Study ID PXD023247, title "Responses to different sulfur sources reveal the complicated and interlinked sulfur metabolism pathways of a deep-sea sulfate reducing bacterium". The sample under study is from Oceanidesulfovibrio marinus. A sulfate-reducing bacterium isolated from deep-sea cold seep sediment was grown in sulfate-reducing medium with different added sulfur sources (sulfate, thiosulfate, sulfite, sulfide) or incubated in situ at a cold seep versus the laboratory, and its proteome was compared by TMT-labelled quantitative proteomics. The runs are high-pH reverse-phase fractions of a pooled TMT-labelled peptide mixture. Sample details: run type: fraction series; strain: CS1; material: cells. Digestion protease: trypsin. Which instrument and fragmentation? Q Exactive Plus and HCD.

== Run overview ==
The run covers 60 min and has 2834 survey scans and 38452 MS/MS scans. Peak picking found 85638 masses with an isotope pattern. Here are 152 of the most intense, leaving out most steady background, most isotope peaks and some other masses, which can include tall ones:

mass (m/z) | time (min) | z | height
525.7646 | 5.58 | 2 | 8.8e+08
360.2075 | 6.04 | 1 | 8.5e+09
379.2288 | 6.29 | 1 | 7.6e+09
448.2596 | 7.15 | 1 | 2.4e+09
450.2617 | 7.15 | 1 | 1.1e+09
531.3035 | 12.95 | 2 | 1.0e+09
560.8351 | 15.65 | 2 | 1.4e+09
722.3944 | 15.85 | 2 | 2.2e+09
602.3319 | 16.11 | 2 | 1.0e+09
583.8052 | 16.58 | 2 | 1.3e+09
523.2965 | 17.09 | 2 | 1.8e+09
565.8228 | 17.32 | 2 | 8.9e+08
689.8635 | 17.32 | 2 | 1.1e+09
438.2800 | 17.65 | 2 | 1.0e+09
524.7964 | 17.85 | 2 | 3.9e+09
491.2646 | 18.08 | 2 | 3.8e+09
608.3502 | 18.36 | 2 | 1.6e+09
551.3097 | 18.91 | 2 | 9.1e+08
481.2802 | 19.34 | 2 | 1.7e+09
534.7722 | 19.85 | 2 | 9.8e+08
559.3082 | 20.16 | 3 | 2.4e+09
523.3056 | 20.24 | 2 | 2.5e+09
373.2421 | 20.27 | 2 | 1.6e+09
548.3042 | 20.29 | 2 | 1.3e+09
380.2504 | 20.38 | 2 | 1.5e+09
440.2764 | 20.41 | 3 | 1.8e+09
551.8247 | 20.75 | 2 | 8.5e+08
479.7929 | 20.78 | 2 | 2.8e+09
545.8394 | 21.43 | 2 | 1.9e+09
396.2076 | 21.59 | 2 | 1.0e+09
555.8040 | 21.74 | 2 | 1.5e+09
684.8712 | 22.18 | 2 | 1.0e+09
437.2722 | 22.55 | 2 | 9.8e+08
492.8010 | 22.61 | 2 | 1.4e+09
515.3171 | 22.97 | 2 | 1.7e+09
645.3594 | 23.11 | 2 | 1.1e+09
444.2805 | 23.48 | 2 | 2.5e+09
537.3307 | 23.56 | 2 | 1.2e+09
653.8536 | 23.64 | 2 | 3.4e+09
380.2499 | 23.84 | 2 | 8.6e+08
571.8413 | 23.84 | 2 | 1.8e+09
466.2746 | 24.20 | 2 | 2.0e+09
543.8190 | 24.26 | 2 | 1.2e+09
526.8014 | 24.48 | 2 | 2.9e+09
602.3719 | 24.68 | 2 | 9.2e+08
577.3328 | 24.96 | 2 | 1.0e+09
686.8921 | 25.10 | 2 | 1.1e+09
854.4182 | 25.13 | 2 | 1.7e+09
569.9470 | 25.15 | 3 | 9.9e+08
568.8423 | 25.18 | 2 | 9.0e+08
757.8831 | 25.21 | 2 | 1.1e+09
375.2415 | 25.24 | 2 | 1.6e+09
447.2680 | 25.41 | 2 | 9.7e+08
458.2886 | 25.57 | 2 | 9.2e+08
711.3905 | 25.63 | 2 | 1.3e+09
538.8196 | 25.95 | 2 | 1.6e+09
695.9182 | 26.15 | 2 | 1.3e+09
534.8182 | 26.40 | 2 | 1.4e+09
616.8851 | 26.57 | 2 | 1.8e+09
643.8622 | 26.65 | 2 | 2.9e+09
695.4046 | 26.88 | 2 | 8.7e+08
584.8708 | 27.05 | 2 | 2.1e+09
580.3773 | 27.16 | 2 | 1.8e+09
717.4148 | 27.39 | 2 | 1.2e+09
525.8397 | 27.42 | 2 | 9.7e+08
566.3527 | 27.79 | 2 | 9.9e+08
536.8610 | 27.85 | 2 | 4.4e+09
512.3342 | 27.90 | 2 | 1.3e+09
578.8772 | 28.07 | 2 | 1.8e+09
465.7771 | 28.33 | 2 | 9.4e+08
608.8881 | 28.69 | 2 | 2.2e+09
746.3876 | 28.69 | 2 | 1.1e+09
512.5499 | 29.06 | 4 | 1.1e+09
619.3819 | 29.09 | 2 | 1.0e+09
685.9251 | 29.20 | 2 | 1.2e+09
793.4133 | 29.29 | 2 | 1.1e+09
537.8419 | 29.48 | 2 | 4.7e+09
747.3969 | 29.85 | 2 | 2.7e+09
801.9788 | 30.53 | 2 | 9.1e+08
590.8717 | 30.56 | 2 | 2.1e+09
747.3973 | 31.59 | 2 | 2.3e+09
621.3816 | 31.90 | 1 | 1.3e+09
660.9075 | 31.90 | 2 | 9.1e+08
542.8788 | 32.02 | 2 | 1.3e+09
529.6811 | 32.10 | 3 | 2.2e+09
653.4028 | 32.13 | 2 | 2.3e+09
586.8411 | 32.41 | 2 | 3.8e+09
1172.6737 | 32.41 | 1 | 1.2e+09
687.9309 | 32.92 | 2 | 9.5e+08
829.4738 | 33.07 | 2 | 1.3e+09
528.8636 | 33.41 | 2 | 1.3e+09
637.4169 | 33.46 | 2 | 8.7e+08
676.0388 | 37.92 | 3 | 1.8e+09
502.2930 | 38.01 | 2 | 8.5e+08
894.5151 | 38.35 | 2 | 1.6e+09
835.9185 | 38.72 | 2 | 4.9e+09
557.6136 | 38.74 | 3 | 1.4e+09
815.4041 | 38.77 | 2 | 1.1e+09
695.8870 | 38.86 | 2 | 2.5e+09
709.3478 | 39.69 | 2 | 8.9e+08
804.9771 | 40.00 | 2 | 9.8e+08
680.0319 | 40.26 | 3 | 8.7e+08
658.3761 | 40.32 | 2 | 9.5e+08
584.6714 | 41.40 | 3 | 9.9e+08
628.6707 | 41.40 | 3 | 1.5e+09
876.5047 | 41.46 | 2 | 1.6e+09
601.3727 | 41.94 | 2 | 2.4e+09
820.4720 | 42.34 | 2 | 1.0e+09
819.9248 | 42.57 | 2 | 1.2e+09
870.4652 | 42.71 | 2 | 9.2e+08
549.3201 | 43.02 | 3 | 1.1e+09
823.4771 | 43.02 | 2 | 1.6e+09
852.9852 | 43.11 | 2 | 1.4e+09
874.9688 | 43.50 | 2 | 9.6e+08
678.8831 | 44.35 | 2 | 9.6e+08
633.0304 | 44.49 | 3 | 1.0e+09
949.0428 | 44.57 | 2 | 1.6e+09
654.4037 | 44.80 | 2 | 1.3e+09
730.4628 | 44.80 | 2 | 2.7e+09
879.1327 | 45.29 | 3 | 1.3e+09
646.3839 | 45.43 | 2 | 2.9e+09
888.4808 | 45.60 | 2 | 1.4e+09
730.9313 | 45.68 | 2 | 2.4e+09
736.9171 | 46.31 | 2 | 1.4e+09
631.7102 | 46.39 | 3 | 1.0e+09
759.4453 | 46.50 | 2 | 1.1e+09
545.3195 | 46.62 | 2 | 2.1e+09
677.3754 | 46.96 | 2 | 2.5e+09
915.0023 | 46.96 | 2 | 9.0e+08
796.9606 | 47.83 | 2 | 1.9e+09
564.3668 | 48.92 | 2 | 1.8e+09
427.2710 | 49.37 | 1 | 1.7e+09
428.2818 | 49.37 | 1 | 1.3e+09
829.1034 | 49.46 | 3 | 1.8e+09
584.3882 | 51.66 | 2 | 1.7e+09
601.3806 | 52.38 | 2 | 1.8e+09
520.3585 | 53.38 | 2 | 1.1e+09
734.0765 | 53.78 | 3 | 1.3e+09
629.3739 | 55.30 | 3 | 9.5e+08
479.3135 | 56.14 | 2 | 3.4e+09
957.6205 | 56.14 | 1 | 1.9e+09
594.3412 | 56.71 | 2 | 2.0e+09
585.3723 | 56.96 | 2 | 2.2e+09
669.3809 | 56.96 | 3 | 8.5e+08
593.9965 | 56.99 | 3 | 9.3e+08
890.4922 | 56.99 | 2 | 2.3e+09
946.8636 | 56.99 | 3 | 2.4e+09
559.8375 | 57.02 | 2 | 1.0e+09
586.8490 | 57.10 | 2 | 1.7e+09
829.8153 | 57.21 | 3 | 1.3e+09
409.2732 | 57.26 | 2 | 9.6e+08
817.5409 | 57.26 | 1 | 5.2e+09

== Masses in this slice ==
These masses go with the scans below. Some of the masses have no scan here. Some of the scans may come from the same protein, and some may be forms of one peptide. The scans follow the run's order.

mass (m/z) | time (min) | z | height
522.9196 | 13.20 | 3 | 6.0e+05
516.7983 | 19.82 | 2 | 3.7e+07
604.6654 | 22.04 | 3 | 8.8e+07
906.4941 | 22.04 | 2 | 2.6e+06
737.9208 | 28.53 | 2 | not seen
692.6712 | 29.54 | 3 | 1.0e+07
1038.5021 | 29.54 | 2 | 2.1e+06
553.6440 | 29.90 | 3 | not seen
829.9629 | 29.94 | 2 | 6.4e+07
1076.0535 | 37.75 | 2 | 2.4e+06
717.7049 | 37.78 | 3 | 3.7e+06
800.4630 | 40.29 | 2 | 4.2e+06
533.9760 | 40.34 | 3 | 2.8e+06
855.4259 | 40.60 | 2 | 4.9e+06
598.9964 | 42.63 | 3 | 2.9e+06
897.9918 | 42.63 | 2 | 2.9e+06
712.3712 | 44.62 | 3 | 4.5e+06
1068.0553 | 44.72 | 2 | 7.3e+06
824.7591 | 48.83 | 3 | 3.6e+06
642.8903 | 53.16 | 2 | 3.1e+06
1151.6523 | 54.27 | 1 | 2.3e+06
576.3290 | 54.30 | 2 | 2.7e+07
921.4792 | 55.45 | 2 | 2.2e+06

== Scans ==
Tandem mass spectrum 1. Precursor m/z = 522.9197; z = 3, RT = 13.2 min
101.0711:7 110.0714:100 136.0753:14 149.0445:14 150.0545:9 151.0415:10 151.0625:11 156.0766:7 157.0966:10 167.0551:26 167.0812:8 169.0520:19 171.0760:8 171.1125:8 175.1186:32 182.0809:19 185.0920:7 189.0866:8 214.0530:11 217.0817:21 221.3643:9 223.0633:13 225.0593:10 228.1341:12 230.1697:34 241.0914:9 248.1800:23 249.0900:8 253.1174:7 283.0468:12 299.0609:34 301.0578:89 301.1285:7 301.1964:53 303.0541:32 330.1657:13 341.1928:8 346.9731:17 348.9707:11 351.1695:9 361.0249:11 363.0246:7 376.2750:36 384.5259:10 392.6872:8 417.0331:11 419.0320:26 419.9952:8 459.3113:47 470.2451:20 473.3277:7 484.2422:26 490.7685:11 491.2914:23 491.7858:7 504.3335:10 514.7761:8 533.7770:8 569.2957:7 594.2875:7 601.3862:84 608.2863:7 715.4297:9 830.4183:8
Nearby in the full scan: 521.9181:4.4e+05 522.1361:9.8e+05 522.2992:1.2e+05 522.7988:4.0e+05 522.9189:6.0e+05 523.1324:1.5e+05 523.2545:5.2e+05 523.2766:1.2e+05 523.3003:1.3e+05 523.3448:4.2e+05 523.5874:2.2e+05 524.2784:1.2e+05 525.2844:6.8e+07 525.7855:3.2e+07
Plausible peptides: no peptide assigned

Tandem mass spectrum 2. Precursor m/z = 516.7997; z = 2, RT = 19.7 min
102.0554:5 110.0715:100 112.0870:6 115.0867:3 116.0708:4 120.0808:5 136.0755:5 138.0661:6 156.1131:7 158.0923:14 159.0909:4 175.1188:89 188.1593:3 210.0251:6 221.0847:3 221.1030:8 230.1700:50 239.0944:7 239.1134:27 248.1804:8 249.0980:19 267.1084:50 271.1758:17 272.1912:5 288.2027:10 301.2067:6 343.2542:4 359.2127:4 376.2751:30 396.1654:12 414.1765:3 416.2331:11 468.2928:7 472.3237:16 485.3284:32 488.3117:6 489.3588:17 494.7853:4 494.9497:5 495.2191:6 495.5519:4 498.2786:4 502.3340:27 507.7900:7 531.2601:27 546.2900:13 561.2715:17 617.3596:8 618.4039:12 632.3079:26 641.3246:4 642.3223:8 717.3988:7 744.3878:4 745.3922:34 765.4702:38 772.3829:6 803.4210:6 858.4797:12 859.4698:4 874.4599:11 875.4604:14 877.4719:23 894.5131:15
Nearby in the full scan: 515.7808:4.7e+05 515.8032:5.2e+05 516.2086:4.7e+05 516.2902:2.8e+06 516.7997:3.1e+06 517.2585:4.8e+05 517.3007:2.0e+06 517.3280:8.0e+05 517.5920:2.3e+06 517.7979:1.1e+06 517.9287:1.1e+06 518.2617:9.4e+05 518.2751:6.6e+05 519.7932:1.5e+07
Plausible peptides: {"(tmt)-ADDTIIR": 0.99}
Matched peaks: immonium R-NH3 at 112.09, y1-NH3 at 158.09, y1 at 175.12, whole tag at 230.17, y2-NH3 at 271.18, y2 at 288.20, b1 at 301.21, b2 at 416.23, y4 at 502.33, prec-H2O(2+) at 507.79, b3 at 531.26, y5 at 617.36, b4 at 632.31, a5 at 717.40, b5 at 745.39, b6 at 858.48

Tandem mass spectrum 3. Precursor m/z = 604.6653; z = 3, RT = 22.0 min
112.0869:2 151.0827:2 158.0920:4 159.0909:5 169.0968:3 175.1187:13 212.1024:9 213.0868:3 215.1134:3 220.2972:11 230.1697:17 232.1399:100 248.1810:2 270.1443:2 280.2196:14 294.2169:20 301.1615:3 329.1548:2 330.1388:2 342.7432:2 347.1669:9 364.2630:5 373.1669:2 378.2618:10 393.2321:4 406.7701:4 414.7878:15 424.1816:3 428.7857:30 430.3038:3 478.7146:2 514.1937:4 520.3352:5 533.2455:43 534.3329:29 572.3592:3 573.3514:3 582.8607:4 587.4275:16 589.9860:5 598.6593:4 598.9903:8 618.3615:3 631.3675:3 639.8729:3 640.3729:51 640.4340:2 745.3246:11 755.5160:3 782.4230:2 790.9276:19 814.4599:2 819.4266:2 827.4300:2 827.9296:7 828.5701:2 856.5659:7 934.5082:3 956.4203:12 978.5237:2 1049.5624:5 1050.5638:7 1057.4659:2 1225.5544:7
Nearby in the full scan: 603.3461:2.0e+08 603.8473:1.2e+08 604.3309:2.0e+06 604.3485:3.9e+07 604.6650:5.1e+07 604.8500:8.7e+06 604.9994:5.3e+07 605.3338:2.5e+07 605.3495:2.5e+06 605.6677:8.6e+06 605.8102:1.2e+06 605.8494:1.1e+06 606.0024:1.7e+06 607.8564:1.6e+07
Plausible peptides: {"(tmt)-K(tmt)PATPNPDWN(deam)GR": 0.99}
Matched peaks: immonium R-NH3 at 112.09, y1-NH3 at 158.09, immonium W at 159.09, int PA at 169.10, y1 at 175.12, int PN at 212.10, int PD at 213.09, y2-NH3 at 215.11, whole tag at 230.17, y2 at 232.14, int PAT at 270.14, b1(2+) at 294.22, y3-H2O at 329.15, y3-NH3 at 330.14, b2(2+) at 342.74, y3 at 347.17, y6(2+) at 373.17, b3(2+) at 378.26, int PNPD at 424.18, b4(2+) at 428.79, y8(2+) at 478.71, int PDWN(deam) at 514.19, y4 at 533.25, b6(2+) at 534.33, b7(2+) at 582.86, b1 at 587.43, prec-H2O(3+) at 598.66, prec-NH3(3+) at 598.99, b8-H2O(2+) at 631.37, b8(2+) at 640.37, y6 at 745.32, b3 at 755.52, b10(2+) at 790.93, a4 at 828.57, b4 at 856.57, y8 at 956.42, y9 at 1057.47, y11 at 1225.55

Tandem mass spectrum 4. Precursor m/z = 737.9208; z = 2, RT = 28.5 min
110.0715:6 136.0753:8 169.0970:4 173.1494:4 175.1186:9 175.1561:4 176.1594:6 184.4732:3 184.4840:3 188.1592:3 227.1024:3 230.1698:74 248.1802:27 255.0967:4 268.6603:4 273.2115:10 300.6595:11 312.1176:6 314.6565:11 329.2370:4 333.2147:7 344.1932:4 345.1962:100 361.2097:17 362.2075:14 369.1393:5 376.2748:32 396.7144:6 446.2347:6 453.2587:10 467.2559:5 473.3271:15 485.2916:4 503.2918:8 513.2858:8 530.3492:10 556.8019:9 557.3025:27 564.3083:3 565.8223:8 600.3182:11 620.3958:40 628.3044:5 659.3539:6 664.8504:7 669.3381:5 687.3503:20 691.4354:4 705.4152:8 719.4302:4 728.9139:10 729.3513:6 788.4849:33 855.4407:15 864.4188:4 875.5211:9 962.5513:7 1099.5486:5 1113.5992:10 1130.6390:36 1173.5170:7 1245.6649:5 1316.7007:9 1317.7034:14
Plausible peptides: {"(tmt)-DPASSPAPFK(tmt)": 0.99}
Matched peaks: int PA at 169.10, whole tag at 230.17, b1 at 345.20, y1 at 376.27, a3 at 485.29, b3 at 513.29, y9(2+) at 565.82, b4 at 600.32, y3 at 620.40, a5 at 659.35, b5-H2O at 669.34, b5 at 687.35, y4 at 691.44, prec-H2O(2+) at 728.91, y5 at 788.48, b7 at 855.44, y6 at 875.52, y7 at 962.55, y9 at 1130.64

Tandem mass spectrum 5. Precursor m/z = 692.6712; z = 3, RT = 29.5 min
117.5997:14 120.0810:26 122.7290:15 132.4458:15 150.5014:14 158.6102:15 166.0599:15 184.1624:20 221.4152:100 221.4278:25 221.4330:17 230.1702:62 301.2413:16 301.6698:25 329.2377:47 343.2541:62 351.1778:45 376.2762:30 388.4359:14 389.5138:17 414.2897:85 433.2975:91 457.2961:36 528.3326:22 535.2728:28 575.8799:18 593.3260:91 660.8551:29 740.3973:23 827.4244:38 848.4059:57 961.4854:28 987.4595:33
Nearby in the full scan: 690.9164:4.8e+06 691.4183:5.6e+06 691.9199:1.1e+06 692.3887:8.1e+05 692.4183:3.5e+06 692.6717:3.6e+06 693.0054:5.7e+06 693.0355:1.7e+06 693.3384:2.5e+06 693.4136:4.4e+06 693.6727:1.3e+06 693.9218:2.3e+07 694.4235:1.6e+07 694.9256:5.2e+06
Plausible peptides: {"(tmt)-GTM(ox)PSELQC(cam)SFC(cam)GK(tmt)": 0.99}
Matched peaks: immonium F at 120.08, whole tag at 230.17, y1 at 376.28, y2 at 433.30, b3 at 535.27, y3 at 593.33, y4 at 740.40, y5 at 827.42, b6 at 848.41, b7 at 961.49, y6 at 987.46

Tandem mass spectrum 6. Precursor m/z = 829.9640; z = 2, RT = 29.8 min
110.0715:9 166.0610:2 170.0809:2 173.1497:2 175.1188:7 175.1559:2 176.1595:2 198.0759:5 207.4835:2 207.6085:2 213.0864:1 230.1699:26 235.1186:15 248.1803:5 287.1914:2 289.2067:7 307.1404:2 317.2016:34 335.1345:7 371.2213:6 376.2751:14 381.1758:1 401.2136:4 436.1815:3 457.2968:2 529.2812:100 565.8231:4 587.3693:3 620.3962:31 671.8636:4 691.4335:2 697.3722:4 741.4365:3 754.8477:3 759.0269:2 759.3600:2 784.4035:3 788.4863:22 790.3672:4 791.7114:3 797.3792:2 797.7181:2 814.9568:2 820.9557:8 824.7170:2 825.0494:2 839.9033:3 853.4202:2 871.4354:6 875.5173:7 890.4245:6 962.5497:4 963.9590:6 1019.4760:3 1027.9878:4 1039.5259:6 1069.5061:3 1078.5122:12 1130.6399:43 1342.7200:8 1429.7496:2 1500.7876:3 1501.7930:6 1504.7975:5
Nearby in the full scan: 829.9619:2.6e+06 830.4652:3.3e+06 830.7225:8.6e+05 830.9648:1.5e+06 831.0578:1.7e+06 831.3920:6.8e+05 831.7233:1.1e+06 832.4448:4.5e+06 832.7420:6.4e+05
Relative to scan 4, this peptide measures about 184.09 Da heavier. Shared peaks include that scan's y1, y3, y4, y5, y6, y7, y9 and y9(2+). Shifted by that mass: scan 4's b1 to 529.28 (b3 here), b3 to 697.37 (b5 here), b4 to 784.40 (b6 here), b5 to 871.44 (b7 here), b7 to 1039.53 (b9 here).
Plausible peptides: {"(tmt)-SPDPASSPAPFK(tmt)": 0.99}
Matched peaks: int PD at 213.09, whole tag at 230.17, a1 at 289.21, b1 at 317.20, y1 at 376.28, int PDPA at 381.18, b3 at 529.28, y9(2+) at 565.82, y3 at 620.40, y11(2+) at 671.86, y4 at 691.43, b5 at 697.37, b6 at 784.40, y5 at 788.49, prec-H2O(2+) at 820.96, b7-H2O at 853.42, b7 at 871.44, y6 at 875.52, y7 at 962.55, b9 at 1039.53, y9 at 1130.64, y11 at 1342.72

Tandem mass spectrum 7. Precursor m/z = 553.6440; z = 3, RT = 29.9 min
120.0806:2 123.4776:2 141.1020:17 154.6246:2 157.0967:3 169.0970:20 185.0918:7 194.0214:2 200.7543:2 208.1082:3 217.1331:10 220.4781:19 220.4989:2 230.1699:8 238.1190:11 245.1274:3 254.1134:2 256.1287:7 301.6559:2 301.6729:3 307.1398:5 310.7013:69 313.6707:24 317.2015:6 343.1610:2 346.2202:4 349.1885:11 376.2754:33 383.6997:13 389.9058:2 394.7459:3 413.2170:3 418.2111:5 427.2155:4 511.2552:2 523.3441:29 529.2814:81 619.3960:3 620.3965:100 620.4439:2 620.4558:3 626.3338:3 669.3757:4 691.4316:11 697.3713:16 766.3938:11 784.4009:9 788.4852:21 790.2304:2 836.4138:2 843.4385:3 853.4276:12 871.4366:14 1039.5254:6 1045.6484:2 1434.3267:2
The same neutral mass as scan 6, at another charge and at about the same time. Recurring here: that scan's b5, b6, b7, b9, y1, y3, y4 and y5.
Plausible peptides: {"(tmt)-SPDPASSPAPFK(tmt)": 0.99}
Matched peaks: immonium F at 120.08, int PA-CO at 141.10, int SP-CO at 157.10, int PA at 169.10, int SP at 185.09, int PF-CO at 217.13, whole tag at 230.17, int PAS-H2O at 238.12, int PF at 245.13, int PAS at 256.13, y3(2+) at 310.70, b1 at 317.20, int PASS at 343.16, y4(2+) at 346.22, y1 at 376.28, y5(2+) at 394.75, int PAPF at 413.22, y2 at 523.34, b3 at 529.28, y3 at 620.40, b4 at 626.33, a5 at 669.38, y4 at 691.43, b5 at 697.37, b6-H2O at 766.39, b6 at 784.40, y5 at 788.49, a7 at 843.44, b7-H2O at 853.43, b7 at 871.44, b9 at 1039.53

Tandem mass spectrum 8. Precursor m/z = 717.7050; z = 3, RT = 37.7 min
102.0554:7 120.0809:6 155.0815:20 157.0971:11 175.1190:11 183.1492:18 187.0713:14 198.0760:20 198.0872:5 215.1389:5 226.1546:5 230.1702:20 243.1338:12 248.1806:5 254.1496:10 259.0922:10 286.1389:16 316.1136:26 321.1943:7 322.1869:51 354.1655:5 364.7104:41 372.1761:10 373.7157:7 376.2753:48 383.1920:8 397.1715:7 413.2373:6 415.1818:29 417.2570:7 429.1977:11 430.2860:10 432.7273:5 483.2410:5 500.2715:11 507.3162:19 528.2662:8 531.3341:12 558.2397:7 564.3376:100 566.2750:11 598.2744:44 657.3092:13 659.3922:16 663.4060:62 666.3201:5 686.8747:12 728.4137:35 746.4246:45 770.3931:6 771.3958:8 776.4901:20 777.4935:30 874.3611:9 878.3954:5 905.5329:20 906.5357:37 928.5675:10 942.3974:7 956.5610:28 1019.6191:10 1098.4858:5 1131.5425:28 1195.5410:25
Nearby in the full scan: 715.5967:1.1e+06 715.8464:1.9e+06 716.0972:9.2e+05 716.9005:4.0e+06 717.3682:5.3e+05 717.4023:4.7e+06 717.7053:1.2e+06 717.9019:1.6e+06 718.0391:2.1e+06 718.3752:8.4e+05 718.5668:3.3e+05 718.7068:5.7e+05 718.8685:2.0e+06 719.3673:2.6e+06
Plausible peptides: {"(tmt)-SITQSPIPGVEM(ox)TQDFR": 0.99}
Matched peaks: immonium E at 102.06, immonium F at 120.08, y1 at 175.12, whole tag at 230.17, int PGV at 254.15, int GVE at 286.14, y2 at 322.19, int PGVE at 383.19, b2 at 430.29, b3 at 531.33, y10-CH4SO(2+) at 566.28, y10(2+) at 598.27, b4 at 659.39, y5 at 666.32, b5-H2O at 728.41, b5 at 746.42, y7-CH4SO at 878.40, a7 at 928.57, y7 at 942.40, b7 at 956.56, y9 at 1098.49, y10-CH4SO at 1131.54, y10 at 1195.54

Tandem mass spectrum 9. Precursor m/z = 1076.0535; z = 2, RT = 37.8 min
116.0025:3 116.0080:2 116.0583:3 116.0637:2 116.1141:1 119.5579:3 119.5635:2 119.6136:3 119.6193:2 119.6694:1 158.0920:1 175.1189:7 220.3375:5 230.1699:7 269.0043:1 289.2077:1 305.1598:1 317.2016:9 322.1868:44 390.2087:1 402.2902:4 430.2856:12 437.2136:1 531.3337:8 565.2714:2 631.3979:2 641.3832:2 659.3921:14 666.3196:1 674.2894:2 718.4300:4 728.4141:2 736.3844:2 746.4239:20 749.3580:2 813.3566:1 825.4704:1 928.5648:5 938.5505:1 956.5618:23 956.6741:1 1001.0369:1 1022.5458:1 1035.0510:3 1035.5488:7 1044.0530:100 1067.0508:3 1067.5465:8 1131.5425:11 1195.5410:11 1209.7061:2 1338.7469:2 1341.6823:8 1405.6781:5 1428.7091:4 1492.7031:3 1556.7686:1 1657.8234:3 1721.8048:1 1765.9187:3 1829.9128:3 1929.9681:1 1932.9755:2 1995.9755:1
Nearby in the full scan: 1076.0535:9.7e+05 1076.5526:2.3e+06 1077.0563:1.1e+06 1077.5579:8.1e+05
Same neutral mass as scan 8, in a different charge state and at about the same time. Recurring here: that scan's b3, b4, b5, b7, y1, y2, y5 and y10.
Plausible peptides: {"(tmt)-SITQSPIPGVEM(ox)TQDFR": 0.99}
Matched peaks: y1-NH3 at 158.09, y1 at 175.12, whole tag at 230.17, a1 at 289.21, y2-NH3 at 305.16, b1 at 317.20, y2 at 322.19, a2 at 402.29, b2 at 430.29, y3 at 437.21, b3 at 531.33, y4 at 565.27, a4 at 631.40, b4-H2O at 641.38, b4 at 659.39, y5 at 666.32, a5 at 718.43, b5-H2O at 728.41, b5 at 746.42, y6-CH4SO at 749.36, y6 at 813.36, b6-H2O at 825.47, a7 at 928.56, b7-H2O at 938.55, b7 at 956.56, prec-CH4SO(2+) at 1044.05, prec-H2O(2+) at 1067.05, prec-NH3(2+) at 1067.55, y10-CH4SO at 1131.54, y10 at 1195.54, b10 at 1209.71, b11 at 1338.75, y12-CH4SO at 1341.68, y12 at 1405.68, y13-CH4SO at 1428.71, y13 at 1492.70, y14-CH4SO at 1556.77, y15-CH4SO at 1657.82, y15 at 1721.80, b15-CH4SO at 1765.92, b15 at 1829.91

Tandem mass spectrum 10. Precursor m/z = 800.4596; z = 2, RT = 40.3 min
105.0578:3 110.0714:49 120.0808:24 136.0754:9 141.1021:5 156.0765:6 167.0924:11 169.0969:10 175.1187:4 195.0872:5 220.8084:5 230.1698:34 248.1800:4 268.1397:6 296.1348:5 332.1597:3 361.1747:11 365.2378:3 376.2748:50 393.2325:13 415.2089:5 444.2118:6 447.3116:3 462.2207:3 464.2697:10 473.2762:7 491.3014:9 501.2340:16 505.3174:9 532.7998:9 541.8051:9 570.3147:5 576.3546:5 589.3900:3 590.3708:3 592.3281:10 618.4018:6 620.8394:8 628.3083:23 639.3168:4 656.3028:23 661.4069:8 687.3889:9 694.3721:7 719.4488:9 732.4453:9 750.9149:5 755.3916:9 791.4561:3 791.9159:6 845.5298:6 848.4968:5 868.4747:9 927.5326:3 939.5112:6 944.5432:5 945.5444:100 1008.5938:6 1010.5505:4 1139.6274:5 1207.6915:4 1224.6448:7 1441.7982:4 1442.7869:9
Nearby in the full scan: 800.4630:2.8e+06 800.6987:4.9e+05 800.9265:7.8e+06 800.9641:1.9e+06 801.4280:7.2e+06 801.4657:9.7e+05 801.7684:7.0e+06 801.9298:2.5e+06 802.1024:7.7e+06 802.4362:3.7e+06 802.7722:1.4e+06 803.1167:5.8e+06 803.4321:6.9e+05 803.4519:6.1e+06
Plausible peptides: {"(tmt)-YAQYLAAVDK(tmt)": 0.99}
Matched peaks: immonium Y at 136.08, whole tag at 230.17, a1 at 365.24, y1 at 376.27, b1 at 393.23, b2 at 464.27, y2 at 491.30, y3 at 590.37, b3 at 592.33, y4 at 661.41, y5 at 732.45, b4 at 755.39, prec-H2O(2+) at 791.46, y6 at 845.53, b5 at 868.47, b6 at 939.51, y7 at 1008.59, b7 at 1010.55, y9 at 1207.69, b9 at 1224.64

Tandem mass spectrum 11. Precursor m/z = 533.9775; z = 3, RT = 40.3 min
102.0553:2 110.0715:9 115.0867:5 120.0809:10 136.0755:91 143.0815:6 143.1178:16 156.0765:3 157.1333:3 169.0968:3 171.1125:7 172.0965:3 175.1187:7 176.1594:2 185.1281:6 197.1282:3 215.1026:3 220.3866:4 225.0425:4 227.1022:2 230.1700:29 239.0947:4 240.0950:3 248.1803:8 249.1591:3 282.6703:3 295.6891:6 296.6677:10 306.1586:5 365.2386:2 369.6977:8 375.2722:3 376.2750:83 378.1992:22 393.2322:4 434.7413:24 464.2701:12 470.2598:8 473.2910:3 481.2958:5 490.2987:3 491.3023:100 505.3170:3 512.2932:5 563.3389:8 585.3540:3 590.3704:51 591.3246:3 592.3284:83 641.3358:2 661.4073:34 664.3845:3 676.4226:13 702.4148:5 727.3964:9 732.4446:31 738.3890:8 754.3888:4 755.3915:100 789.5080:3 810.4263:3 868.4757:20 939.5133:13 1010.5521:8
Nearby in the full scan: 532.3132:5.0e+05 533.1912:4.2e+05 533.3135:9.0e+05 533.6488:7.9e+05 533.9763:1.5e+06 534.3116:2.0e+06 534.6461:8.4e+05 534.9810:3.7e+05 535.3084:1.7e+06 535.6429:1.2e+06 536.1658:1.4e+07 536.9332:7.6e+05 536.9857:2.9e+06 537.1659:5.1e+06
Same neutral mass as scan 10, at another charge and at about the same time. The peaks in common include that scan's b5, b6, b7, y1, y2, y3, y4 and y5.
Plausible peptides: {"(tmt)-YAQYLAAVDK(tmt)": 0.99}
Matched peaks: int AA-CO at 115.09, immonium Y at 136.08, int AA at 143.08, int AV-CO at 143.12, int LA-CO at 157.13, int AV at 171.11, int LA at 185.13, int VD at 215.10, whole tag at 230.17, y3(2+) at 295.69, a1 at 365.24, y1 at 376.28, b1 at 393.23, b2 at 464.27, y2-H2O at 473.29, y2 at 491.30, y3 at 590.37, b3 at 592.33, y4 at 661.41, a4 at 727.40, y5 at 732.44, b4 at 755.39, b5 at 868.48, b6 at 939.51, b7 at 1010.55
Probably mixed in: (tmt)-LGYLIAPEVHTR [z=3] - y1 at 175.12, y4 at 512.29, b3 at 563.34, y5 at 641.34, b4 at 676.42, y6 at 738.39, b5 at 789.51

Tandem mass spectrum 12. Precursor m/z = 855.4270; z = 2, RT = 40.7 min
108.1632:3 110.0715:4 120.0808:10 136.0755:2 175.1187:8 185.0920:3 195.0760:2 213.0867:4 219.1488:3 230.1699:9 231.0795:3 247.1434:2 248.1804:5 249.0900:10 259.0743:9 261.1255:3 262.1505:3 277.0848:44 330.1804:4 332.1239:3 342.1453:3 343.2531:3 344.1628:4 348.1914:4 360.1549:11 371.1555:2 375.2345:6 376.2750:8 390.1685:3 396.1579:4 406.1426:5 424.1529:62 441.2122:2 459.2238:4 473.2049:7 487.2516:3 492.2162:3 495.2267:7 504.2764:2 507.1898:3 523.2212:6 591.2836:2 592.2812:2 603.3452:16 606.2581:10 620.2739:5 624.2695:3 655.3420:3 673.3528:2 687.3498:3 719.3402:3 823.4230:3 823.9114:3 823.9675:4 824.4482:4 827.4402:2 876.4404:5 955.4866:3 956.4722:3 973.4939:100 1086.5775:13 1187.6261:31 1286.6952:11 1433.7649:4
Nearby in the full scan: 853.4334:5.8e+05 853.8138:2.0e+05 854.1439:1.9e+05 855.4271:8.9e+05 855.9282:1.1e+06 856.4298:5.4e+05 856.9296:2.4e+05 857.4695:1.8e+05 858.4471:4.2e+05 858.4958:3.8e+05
Plausible peptides: {"M(ox)EFVTLPGTDVELSR": 0.99}
Matched peaks: immonium F at 120.08, y1 at 175.12, b2-CH4SO at 213.09, int FV-CO at 219.15, int FV at 247.14, a2 at 249.09, b2-H2O at 259.07, y2 at 262.15, b2 at 277.08, int FVT-H2O at 330.18, int FVT at 348.19, b3-CH4SO at 360.15, int PGTD at 371.16, y3 at 375.23, a3 at 396.16, b3-H2O at 406.14, b3 at 424.15, b4-CH4SO at 459.22, y9(2+) at 487.25, a4 at 495.23, y4 at 504.28, b4 at 523.22, y5 at 603.35, b5-H2O at 606.26, b5 at 624.27, b6-CH4SO at 673.35, b6-H2O at 719.34, prec-CH4SO(2+) at 823.42, y8 at 876.44, y9-H2O at 955.49, y9-NH3 at 956.47, y9 at 973.49, y10 at 1086.58, y11 at 1187.63, y12 at 1286.70, y13 at 1433.76

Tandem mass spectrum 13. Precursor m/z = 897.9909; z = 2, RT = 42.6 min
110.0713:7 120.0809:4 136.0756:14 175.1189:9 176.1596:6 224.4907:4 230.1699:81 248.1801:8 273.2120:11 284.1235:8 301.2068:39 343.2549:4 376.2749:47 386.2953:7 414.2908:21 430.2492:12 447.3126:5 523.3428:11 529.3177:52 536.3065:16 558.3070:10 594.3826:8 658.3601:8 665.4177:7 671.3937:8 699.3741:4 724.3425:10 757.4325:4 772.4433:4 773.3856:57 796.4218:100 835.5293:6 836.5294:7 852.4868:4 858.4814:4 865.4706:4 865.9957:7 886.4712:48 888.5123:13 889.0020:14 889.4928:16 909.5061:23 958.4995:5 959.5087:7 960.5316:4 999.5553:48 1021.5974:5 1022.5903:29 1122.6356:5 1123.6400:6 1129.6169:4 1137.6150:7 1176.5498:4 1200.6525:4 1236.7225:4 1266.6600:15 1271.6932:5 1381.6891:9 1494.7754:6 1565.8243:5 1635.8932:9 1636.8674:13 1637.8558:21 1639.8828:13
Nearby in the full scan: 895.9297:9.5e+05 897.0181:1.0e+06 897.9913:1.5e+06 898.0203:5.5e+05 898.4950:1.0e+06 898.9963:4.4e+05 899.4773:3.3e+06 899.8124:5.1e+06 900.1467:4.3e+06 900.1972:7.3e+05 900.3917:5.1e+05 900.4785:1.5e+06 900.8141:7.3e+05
Plausible peptides: {"(tmt)-AIDEDILPYC(cam)K(tmt)": 0.99}
Matched peaks: immonium Y at 136.08, whole tag at 230.17, a1 at 273.21, b1 at 301.21, y1 at 376.27, a2 at 386.30, b2 at 414.29, b3 at 529.32, y2 at 536.31, b4 at 658.36, y3 at 699.37, b5 at 773.39, y4 at 796.42, a6 at 858.48, b6 at 886.47, y5 at 909.51, b7 at 999.56, y6 at 1022.59, y7 at 1137.62, y8 at 1266.66, y9 at 1381.69, y10 at 1494.78
Probably mixed in: (tmt)-AEQLTGEGLAAFK(tmt) [z=2] - b2 at 430.25, y2 at 523.34, b3 at 558.31, y3 at 594.38, y4 at 665.42, b4 at 671.39, b5 at 772.44, b7 at 958.50, y9 at 1122.64

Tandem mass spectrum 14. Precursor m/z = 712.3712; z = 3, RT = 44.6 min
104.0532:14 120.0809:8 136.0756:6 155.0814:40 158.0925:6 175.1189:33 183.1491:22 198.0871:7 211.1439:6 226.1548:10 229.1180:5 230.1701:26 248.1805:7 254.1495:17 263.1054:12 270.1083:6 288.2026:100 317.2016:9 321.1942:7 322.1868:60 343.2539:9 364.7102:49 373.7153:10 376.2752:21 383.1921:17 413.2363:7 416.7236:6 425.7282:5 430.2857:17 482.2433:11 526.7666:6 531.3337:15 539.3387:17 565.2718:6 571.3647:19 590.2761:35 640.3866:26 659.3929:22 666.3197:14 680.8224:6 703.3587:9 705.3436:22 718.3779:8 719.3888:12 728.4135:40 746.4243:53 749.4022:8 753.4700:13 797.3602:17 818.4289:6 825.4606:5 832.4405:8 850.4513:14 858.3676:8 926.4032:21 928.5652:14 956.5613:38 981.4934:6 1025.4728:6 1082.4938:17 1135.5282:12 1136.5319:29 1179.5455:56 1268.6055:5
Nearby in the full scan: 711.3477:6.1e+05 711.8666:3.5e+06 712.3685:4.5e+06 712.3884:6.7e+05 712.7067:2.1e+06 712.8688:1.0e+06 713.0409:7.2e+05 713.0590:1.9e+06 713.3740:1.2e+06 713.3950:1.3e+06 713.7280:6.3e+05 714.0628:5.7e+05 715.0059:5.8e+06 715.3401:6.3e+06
Against scan 9, the neutral mass is about 16.00 Da lighter. Recurring here: that scan's b3, b4, b5, b7, y1, y2, y4 and y5. Shifted by that mass: that scan's y6 to 797.36, y10 to 1179.55.
Plausible peptides: {"(tmt)-SITQSPIPGVEMTQDFR": 0.99}
Matched peaks: immonium M at 104.05, immonium F at 120.08, int PG at 155.08, y1-NH3 at 158.09, y1 at 175.12, int PI-CO at 183.15, int PI at 211.14, int VE at 229.12, whole tag at 230.17, int PGV at 254.15, b1 at 317.20, y2 at 322.19, int PGVE at 383.19, b2 at 430.29, b3 at 531.33, y4 at 565.27, y10(2+) at 590.28, b4 at 659.39, y5 at 666.32, b5-H2O at 728.41, b5 at 746.42, y6 at 797.36, b6-H2O at 825.46, y7 at 926.40, a7 at 928.57, b7 at 956.56, y8 at 1025.47, y9 at 1082.49, y10 at 1179.55

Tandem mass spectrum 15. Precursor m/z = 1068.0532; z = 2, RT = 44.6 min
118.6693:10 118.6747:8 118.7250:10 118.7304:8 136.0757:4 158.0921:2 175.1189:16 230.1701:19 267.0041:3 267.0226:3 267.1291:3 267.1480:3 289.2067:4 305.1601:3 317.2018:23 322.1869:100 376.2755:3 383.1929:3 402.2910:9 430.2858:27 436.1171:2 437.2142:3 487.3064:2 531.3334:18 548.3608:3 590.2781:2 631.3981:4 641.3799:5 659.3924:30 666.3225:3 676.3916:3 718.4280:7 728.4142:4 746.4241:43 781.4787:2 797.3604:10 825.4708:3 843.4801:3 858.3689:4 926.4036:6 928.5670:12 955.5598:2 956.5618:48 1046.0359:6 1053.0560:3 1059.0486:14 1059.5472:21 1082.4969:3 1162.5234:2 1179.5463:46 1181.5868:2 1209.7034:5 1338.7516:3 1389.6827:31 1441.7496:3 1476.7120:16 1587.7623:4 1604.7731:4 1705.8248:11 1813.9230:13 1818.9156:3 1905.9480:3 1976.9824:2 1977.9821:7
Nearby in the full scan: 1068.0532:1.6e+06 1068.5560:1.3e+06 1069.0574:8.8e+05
Same neutral mass as scan 14, in a different charge state and at about the same time. Shared peaks include that scan's y1, y2, y5, y6, y7, y9, y10 and y10(2+).
Plausible peptides: {"(tmt)-SITQSPIPGVEMTQDFR": 0.99}
Matched peaks: y1-NH3 at 158.09, y1 at 175.12, whole tag at 230.17, a1 at 289.21, y2-NH3 at 305.16, b1 at 317.20, y2 at 322.19, int PGVE at 383.19, a2 at 402.29, b2 at 430.29, y3 at 437.21, b3 at 531.33, y10(2+) at 590.28, a4 at 631.40, b4-H2O at 641.38, b4 at 659.39, y5 at 666.32, a5 at 718.43, b5-H2O at 728.41, b5 at 746.42, y6 at 797.36, b6-H2O at 825.47, b6 at 843.48, y7 at 926.40, a7 at 928.57, b7 at 956.56, prec-H2O(2+) at 1059.05, prec-NH3(2+) at 1059.55, y9 at 1082.50, y10-NH3 at 1162.52, y10 at 1179.55, b10 at 1209.70, b11 at 1338.75, y12 at 1389.68, y13 at 1476.71, y14 at 1604.77, y15 at 1705.82, b15 at 1813.92, y16 at 1818.92

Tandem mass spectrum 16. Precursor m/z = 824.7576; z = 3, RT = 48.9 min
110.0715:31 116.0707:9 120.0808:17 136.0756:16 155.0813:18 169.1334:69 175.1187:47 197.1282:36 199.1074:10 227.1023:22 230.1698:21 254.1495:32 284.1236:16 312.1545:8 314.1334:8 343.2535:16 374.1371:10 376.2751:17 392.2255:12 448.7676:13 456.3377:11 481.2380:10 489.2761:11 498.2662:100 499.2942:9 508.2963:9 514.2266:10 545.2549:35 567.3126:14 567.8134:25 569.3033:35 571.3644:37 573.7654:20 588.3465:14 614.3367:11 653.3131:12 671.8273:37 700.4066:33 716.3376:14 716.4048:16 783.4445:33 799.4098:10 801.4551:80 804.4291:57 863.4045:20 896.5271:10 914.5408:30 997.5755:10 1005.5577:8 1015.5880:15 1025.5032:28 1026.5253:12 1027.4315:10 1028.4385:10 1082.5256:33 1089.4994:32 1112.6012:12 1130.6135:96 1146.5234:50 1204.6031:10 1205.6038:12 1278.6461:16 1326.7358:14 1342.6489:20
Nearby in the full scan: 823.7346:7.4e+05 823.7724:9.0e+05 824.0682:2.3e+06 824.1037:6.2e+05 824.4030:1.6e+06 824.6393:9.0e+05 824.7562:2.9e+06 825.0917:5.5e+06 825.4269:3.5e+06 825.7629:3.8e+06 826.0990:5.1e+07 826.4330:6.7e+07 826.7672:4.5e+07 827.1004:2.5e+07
Plausible peptides: {"(tmt)-ILDETITDPVGPEFM(ox)APPER": 0.99}
Matched peaks: immonium F at 120.08, int GP at 155.08, int PV-CO at 169.13, y1 at 175.12, int PV at 197.13, int PE-CO at 199.11, int PE at 227.10, whole tag at 230.17, int PVG at 254.15, int GPE at 284.12, int DPV at 312.15, int TDP at 314.13, b1 at 343.25, b2 at 456.34, y4-NH3 at 481.24, y4 at 498.27, y9(2+) at 545.25, y5 at 569.30, b3 at 571.36, y10(2+) at 573.77, y12(2+) at 671.83, b4 at 700.41, y6 at 716.34, b5-H2O at 783.44, y7-CH4SO at 799.41, b5 at 801.46, y7 at 863.40, b6-H2O at 896.53, b6 at 914.54, b7-H2O at 997.58, b7 at 1015.59, y9-CH4SO at 1025.50, y10-CH4SO at 1082.53, y9 at 1089.50, b8-H2O at 1112.60, b8 at 1130.61, y10 at 1146.52, y12-CH4SO at 1278.65, b10 at 1326.74, y12 at 1342.65

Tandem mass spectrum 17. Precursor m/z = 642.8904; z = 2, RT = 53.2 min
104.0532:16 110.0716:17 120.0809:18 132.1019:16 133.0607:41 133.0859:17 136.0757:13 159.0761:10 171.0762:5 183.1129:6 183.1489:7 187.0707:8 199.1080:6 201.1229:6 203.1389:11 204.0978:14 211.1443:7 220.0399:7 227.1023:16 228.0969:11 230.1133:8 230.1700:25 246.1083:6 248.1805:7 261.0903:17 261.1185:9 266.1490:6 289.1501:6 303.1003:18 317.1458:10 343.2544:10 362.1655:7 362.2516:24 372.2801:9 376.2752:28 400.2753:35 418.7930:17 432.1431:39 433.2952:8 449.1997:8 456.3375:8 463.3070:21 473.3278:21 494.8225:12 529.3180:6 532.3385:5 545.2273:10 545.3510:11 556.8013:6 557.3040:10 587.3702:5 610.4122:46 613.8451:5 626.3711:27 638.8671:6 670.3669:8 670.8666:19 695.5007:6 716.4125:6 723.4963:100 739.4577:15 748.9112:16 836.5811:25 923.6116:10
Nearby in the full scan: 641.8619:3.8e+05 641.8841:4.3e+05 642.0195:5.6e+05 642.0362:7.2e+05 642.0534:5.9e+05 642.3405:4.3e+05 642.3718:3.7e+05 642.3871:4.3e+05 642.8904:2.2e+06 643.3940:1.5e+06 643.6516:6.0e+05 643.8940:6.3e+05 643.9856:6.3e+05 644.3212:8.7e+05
Plausible peptides: {"(tmt)-GIPLLISTGAN": 0.99}
Matched peaks: y1 at 133.06, y2-NH3 at 187.07, y2 at 204.10, int STG-H2O at 228.10, int TGA at 230.11, whole tag at 230.17, int STG at 246.11, y3 at 261.12, int STGA at 317.15, y4 at 362.17, a2 at 372.28, b2 at 400.28, y5 at 449.20, b4 at 610.41, a5 at 695.50, b5 at 723.50, b6 at 836.58, b7 at 923.61

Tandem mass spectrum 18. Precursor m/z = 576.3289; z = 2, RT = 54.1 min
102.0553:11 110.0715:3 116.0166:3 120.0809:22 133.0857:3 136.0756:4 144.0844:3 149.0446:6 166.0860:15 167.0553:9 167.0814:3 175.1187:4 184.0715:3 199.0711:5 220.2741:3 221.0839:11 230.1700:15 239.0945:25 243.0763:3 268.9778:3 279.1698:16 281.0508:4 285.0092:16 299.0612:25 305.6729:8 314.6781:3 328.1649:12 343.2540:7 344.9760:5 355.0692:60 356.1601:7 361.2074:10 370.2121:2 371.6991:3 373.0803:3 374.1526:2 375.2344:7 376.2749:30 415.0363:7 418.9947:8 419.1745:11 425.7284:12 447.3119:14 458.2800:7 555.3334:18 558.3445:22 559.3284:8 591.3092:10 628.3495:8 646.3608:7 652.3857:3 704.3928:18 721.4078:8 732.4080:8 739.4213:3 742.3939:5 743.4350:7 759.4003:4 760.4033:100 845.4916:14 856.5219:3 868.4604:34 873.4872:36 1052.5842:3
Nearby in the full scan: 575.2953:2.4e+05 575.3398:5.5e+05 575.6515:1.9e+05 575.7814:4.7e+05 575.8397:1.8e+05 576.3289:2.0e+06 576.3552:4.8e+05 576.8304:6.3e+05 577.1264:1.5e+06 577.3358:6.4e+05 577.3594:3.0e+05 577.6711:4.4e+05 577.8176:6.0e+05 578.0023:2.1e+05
Plausible peptides: {"(tmt)-LDTSNILF": 0.99}
Matched peaks: immonium F at 120.08, y1 at 166.09, whole tag at 230.17, y2 at 279.17, b1 at 343.25, b2 at 458.28, b3 at 559.33, b4-H2O at 628.35, b4 at 646.36, a5 at 732.41, b5-H2O at 742.39, b5 at 760.40, a6 at 845.49, b6 at 873.49

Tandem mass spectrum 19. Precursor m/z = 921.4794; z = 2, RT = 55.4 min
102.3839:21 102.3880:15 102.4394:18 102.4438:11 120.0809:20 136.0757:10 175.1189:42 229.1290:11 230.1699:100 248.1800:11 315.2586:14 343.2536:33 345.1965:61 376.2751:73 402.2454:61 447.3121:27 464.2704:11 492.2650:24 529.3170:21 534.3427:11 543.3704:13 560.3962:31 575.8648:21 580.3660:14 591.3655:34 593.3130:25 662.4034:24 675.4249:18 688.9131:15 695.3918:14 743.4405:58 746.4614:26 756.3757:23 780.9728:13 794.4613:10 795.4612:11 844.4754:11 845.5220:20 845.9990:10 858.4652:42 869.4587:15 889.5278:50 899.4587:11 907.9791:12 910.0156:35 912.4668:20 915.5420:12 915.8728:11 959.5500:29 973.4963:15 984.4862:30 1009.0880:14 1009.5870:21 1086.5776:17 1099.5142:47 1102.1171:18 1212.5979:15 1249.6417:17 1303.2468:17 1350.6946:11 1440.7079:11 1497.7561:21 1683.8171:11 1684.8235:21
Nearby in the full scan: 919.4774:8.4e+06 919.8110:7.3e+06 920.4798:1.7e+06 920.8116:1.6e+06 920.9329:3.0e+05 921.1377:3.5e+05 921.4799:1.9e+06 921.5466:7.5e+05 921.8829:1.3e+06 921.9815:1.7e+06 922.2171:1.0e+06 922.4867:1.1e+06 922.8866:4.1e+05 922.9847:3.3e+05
Plausible peptides: {"(tmt)-DFTYIDDIVEGVAR": 0.99}
Matched peaks: immonium F at 120.08, immonium Y at 136.08, y1 at 175.12, y2-NH3 at 229.13, whole tag at 230.17, b1 at 345.20, y4 at 402.25, a2 at 464.27, b2 at 492.27, b3 at 593.31, y7 at 743.44, b4 at 756.38, y8 at 858.47, b5 at 869.46, prec-H2O(2+) at 912.47, y9 at 973.50, b6 at 984.49, y10 at 1086.58, b7 at 1099.51, b8 at 1212.60, y11 at 1249.64, y12 at 1350.69, b10 at 1440.71

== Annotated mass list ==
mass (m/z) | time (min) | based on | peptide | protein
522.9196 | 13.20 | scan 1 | unassigned | -
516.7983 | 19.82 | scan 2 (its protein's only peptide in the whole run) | (tmt)-ADDTIIR | ATP-binding cassette domain-containing protein (A0A6P1ZIR9) (rests on one peptide)
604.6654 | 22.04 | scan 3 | (tmt)-K(tmt)PATPNPDWN(deam)GR | NAD-dependent epimerase (A0ABX6NK30)
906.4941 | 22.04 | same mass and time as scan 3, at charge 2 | (tmt)-K(tmt)PATPNPDWN(deam)GR | NAD-dependent epimerase (A0ABX6NK30)
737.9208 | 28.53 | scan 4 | (tmt)-DPASSPAPFK(tmt) | NAD-dependent epimerase (A0ABX6NK30)
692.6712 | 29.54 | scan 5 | (tmt)-GTM(ox)PSELQC(cam)SFC(cam)GK(tmt) | clpX
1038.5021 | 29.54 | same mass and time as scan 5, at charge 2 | (tmt)-GTM(ox)PSELQC(cam)SFC(cam)GK(tmt) | clpX
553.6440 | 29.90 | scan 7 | (tmt)-SPDPASSPAPFK(tmt) | NAD-dependent epimerase (A0ABX6NK30)
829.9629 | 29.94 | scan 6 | (tmt)-SPDPASSPAPFK(tmt) | NAD-dependent epimerase (A0ABX6NK30)
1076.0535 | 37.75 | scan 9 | (tmt)-SITQSPIPGVEM(ox)TQDFR | Hydroxyacid dehydrogenase (A0ABX6NIK8)
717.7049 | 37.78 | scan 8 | (tmt)-SITQSPIPGVEM(ox)TQDFR | Hydroxyacid dehydrogenase (A0ABX6NIK8)
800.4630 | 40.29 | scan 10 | (tmt)-YAQYLAAVDK(tmt) | Aldo/keto reductase (A0A6P1ZMS0)
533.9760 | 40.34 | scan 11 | (tmt)-YAQYLAAVDK(tmt) | Aldo/keto reductase (A0A6P1ZMS0)
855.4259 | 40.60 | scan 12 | M(ox)EFVTLPGTDVELSR | Aldo/keto reductase (A0A6P1ZMS0)
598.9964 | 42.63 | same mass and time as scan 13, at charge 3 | (tmt)-AIDEDILPYC(cam)K(tmt) | Aldo/keto reductase (A0A6P1ZMS0)
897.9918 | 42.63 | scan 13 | (tmt)-AIDEDILPYC(cam)K(tmt) | Aldo/keto reductase (A0A6P1ZMS0)
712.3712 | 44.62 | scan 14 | (tmt)-SITQSPIPGVEMTQDFR | Hydroxyacid dehydrogenase (A0ABX6NIK8)
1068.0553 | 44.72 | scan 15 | (tmt)-SITQSPIPGVEMTQDFR | Hydroxyacid dehydrogenase (A0ABX6NIK8)
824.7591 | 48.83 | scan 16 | (tmt)-ILDETITDPVGPEFM(ox)APPER | Aldo/keto reductase (A0A6P1ZMS0)
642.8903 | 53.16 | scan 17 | (tmt)-GIPLLISTGAN | Hydroxyacid dehydrogenase (A0ABX6NIK8)
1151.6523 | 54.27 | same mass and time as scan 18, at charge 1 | (tmt)-LDTSNILF | clpX
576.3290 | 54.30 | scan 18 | (tmt)-LDTSNILF | clpX
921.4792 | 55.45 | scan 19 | (tmt)-DFTYIDDIVEGVAR | NAD-dependent epimerase (A0ABX6NK30)

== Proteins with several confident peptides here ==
- Scans 3, 4, 6, 7 and 19: 4 peptides of NAD-dependent epimerase (E8L03_14295, A0ABX6NK30). These scans cover residues 218-231 and 235-258 of its 336 residues.
- Scans 5 and 18: 2 peptides of ATP-dependent Clp protease ATP-binding subunit ClpX (clpX, A0A6P1ZF81). These scans cover residues 5-18 and 236-243 of its 421 residues.
- Scans 8, 9, 14, 15 and 17: 2 peptides of Hydroxyacid dehydrogenase (E8L03_11145, A0ABX6NIK8). These scans cover residues 203-213 and 289-305 of its 436 residues.
- Scans 10, 11, 12, 13 and 16: 4 peptides of Aldo/keto reductase (DQK91_07495, A0A6P1ZMS0). These scans cover residues 1-15, 185-195, 239-248 and 309-328 of its 329 residues.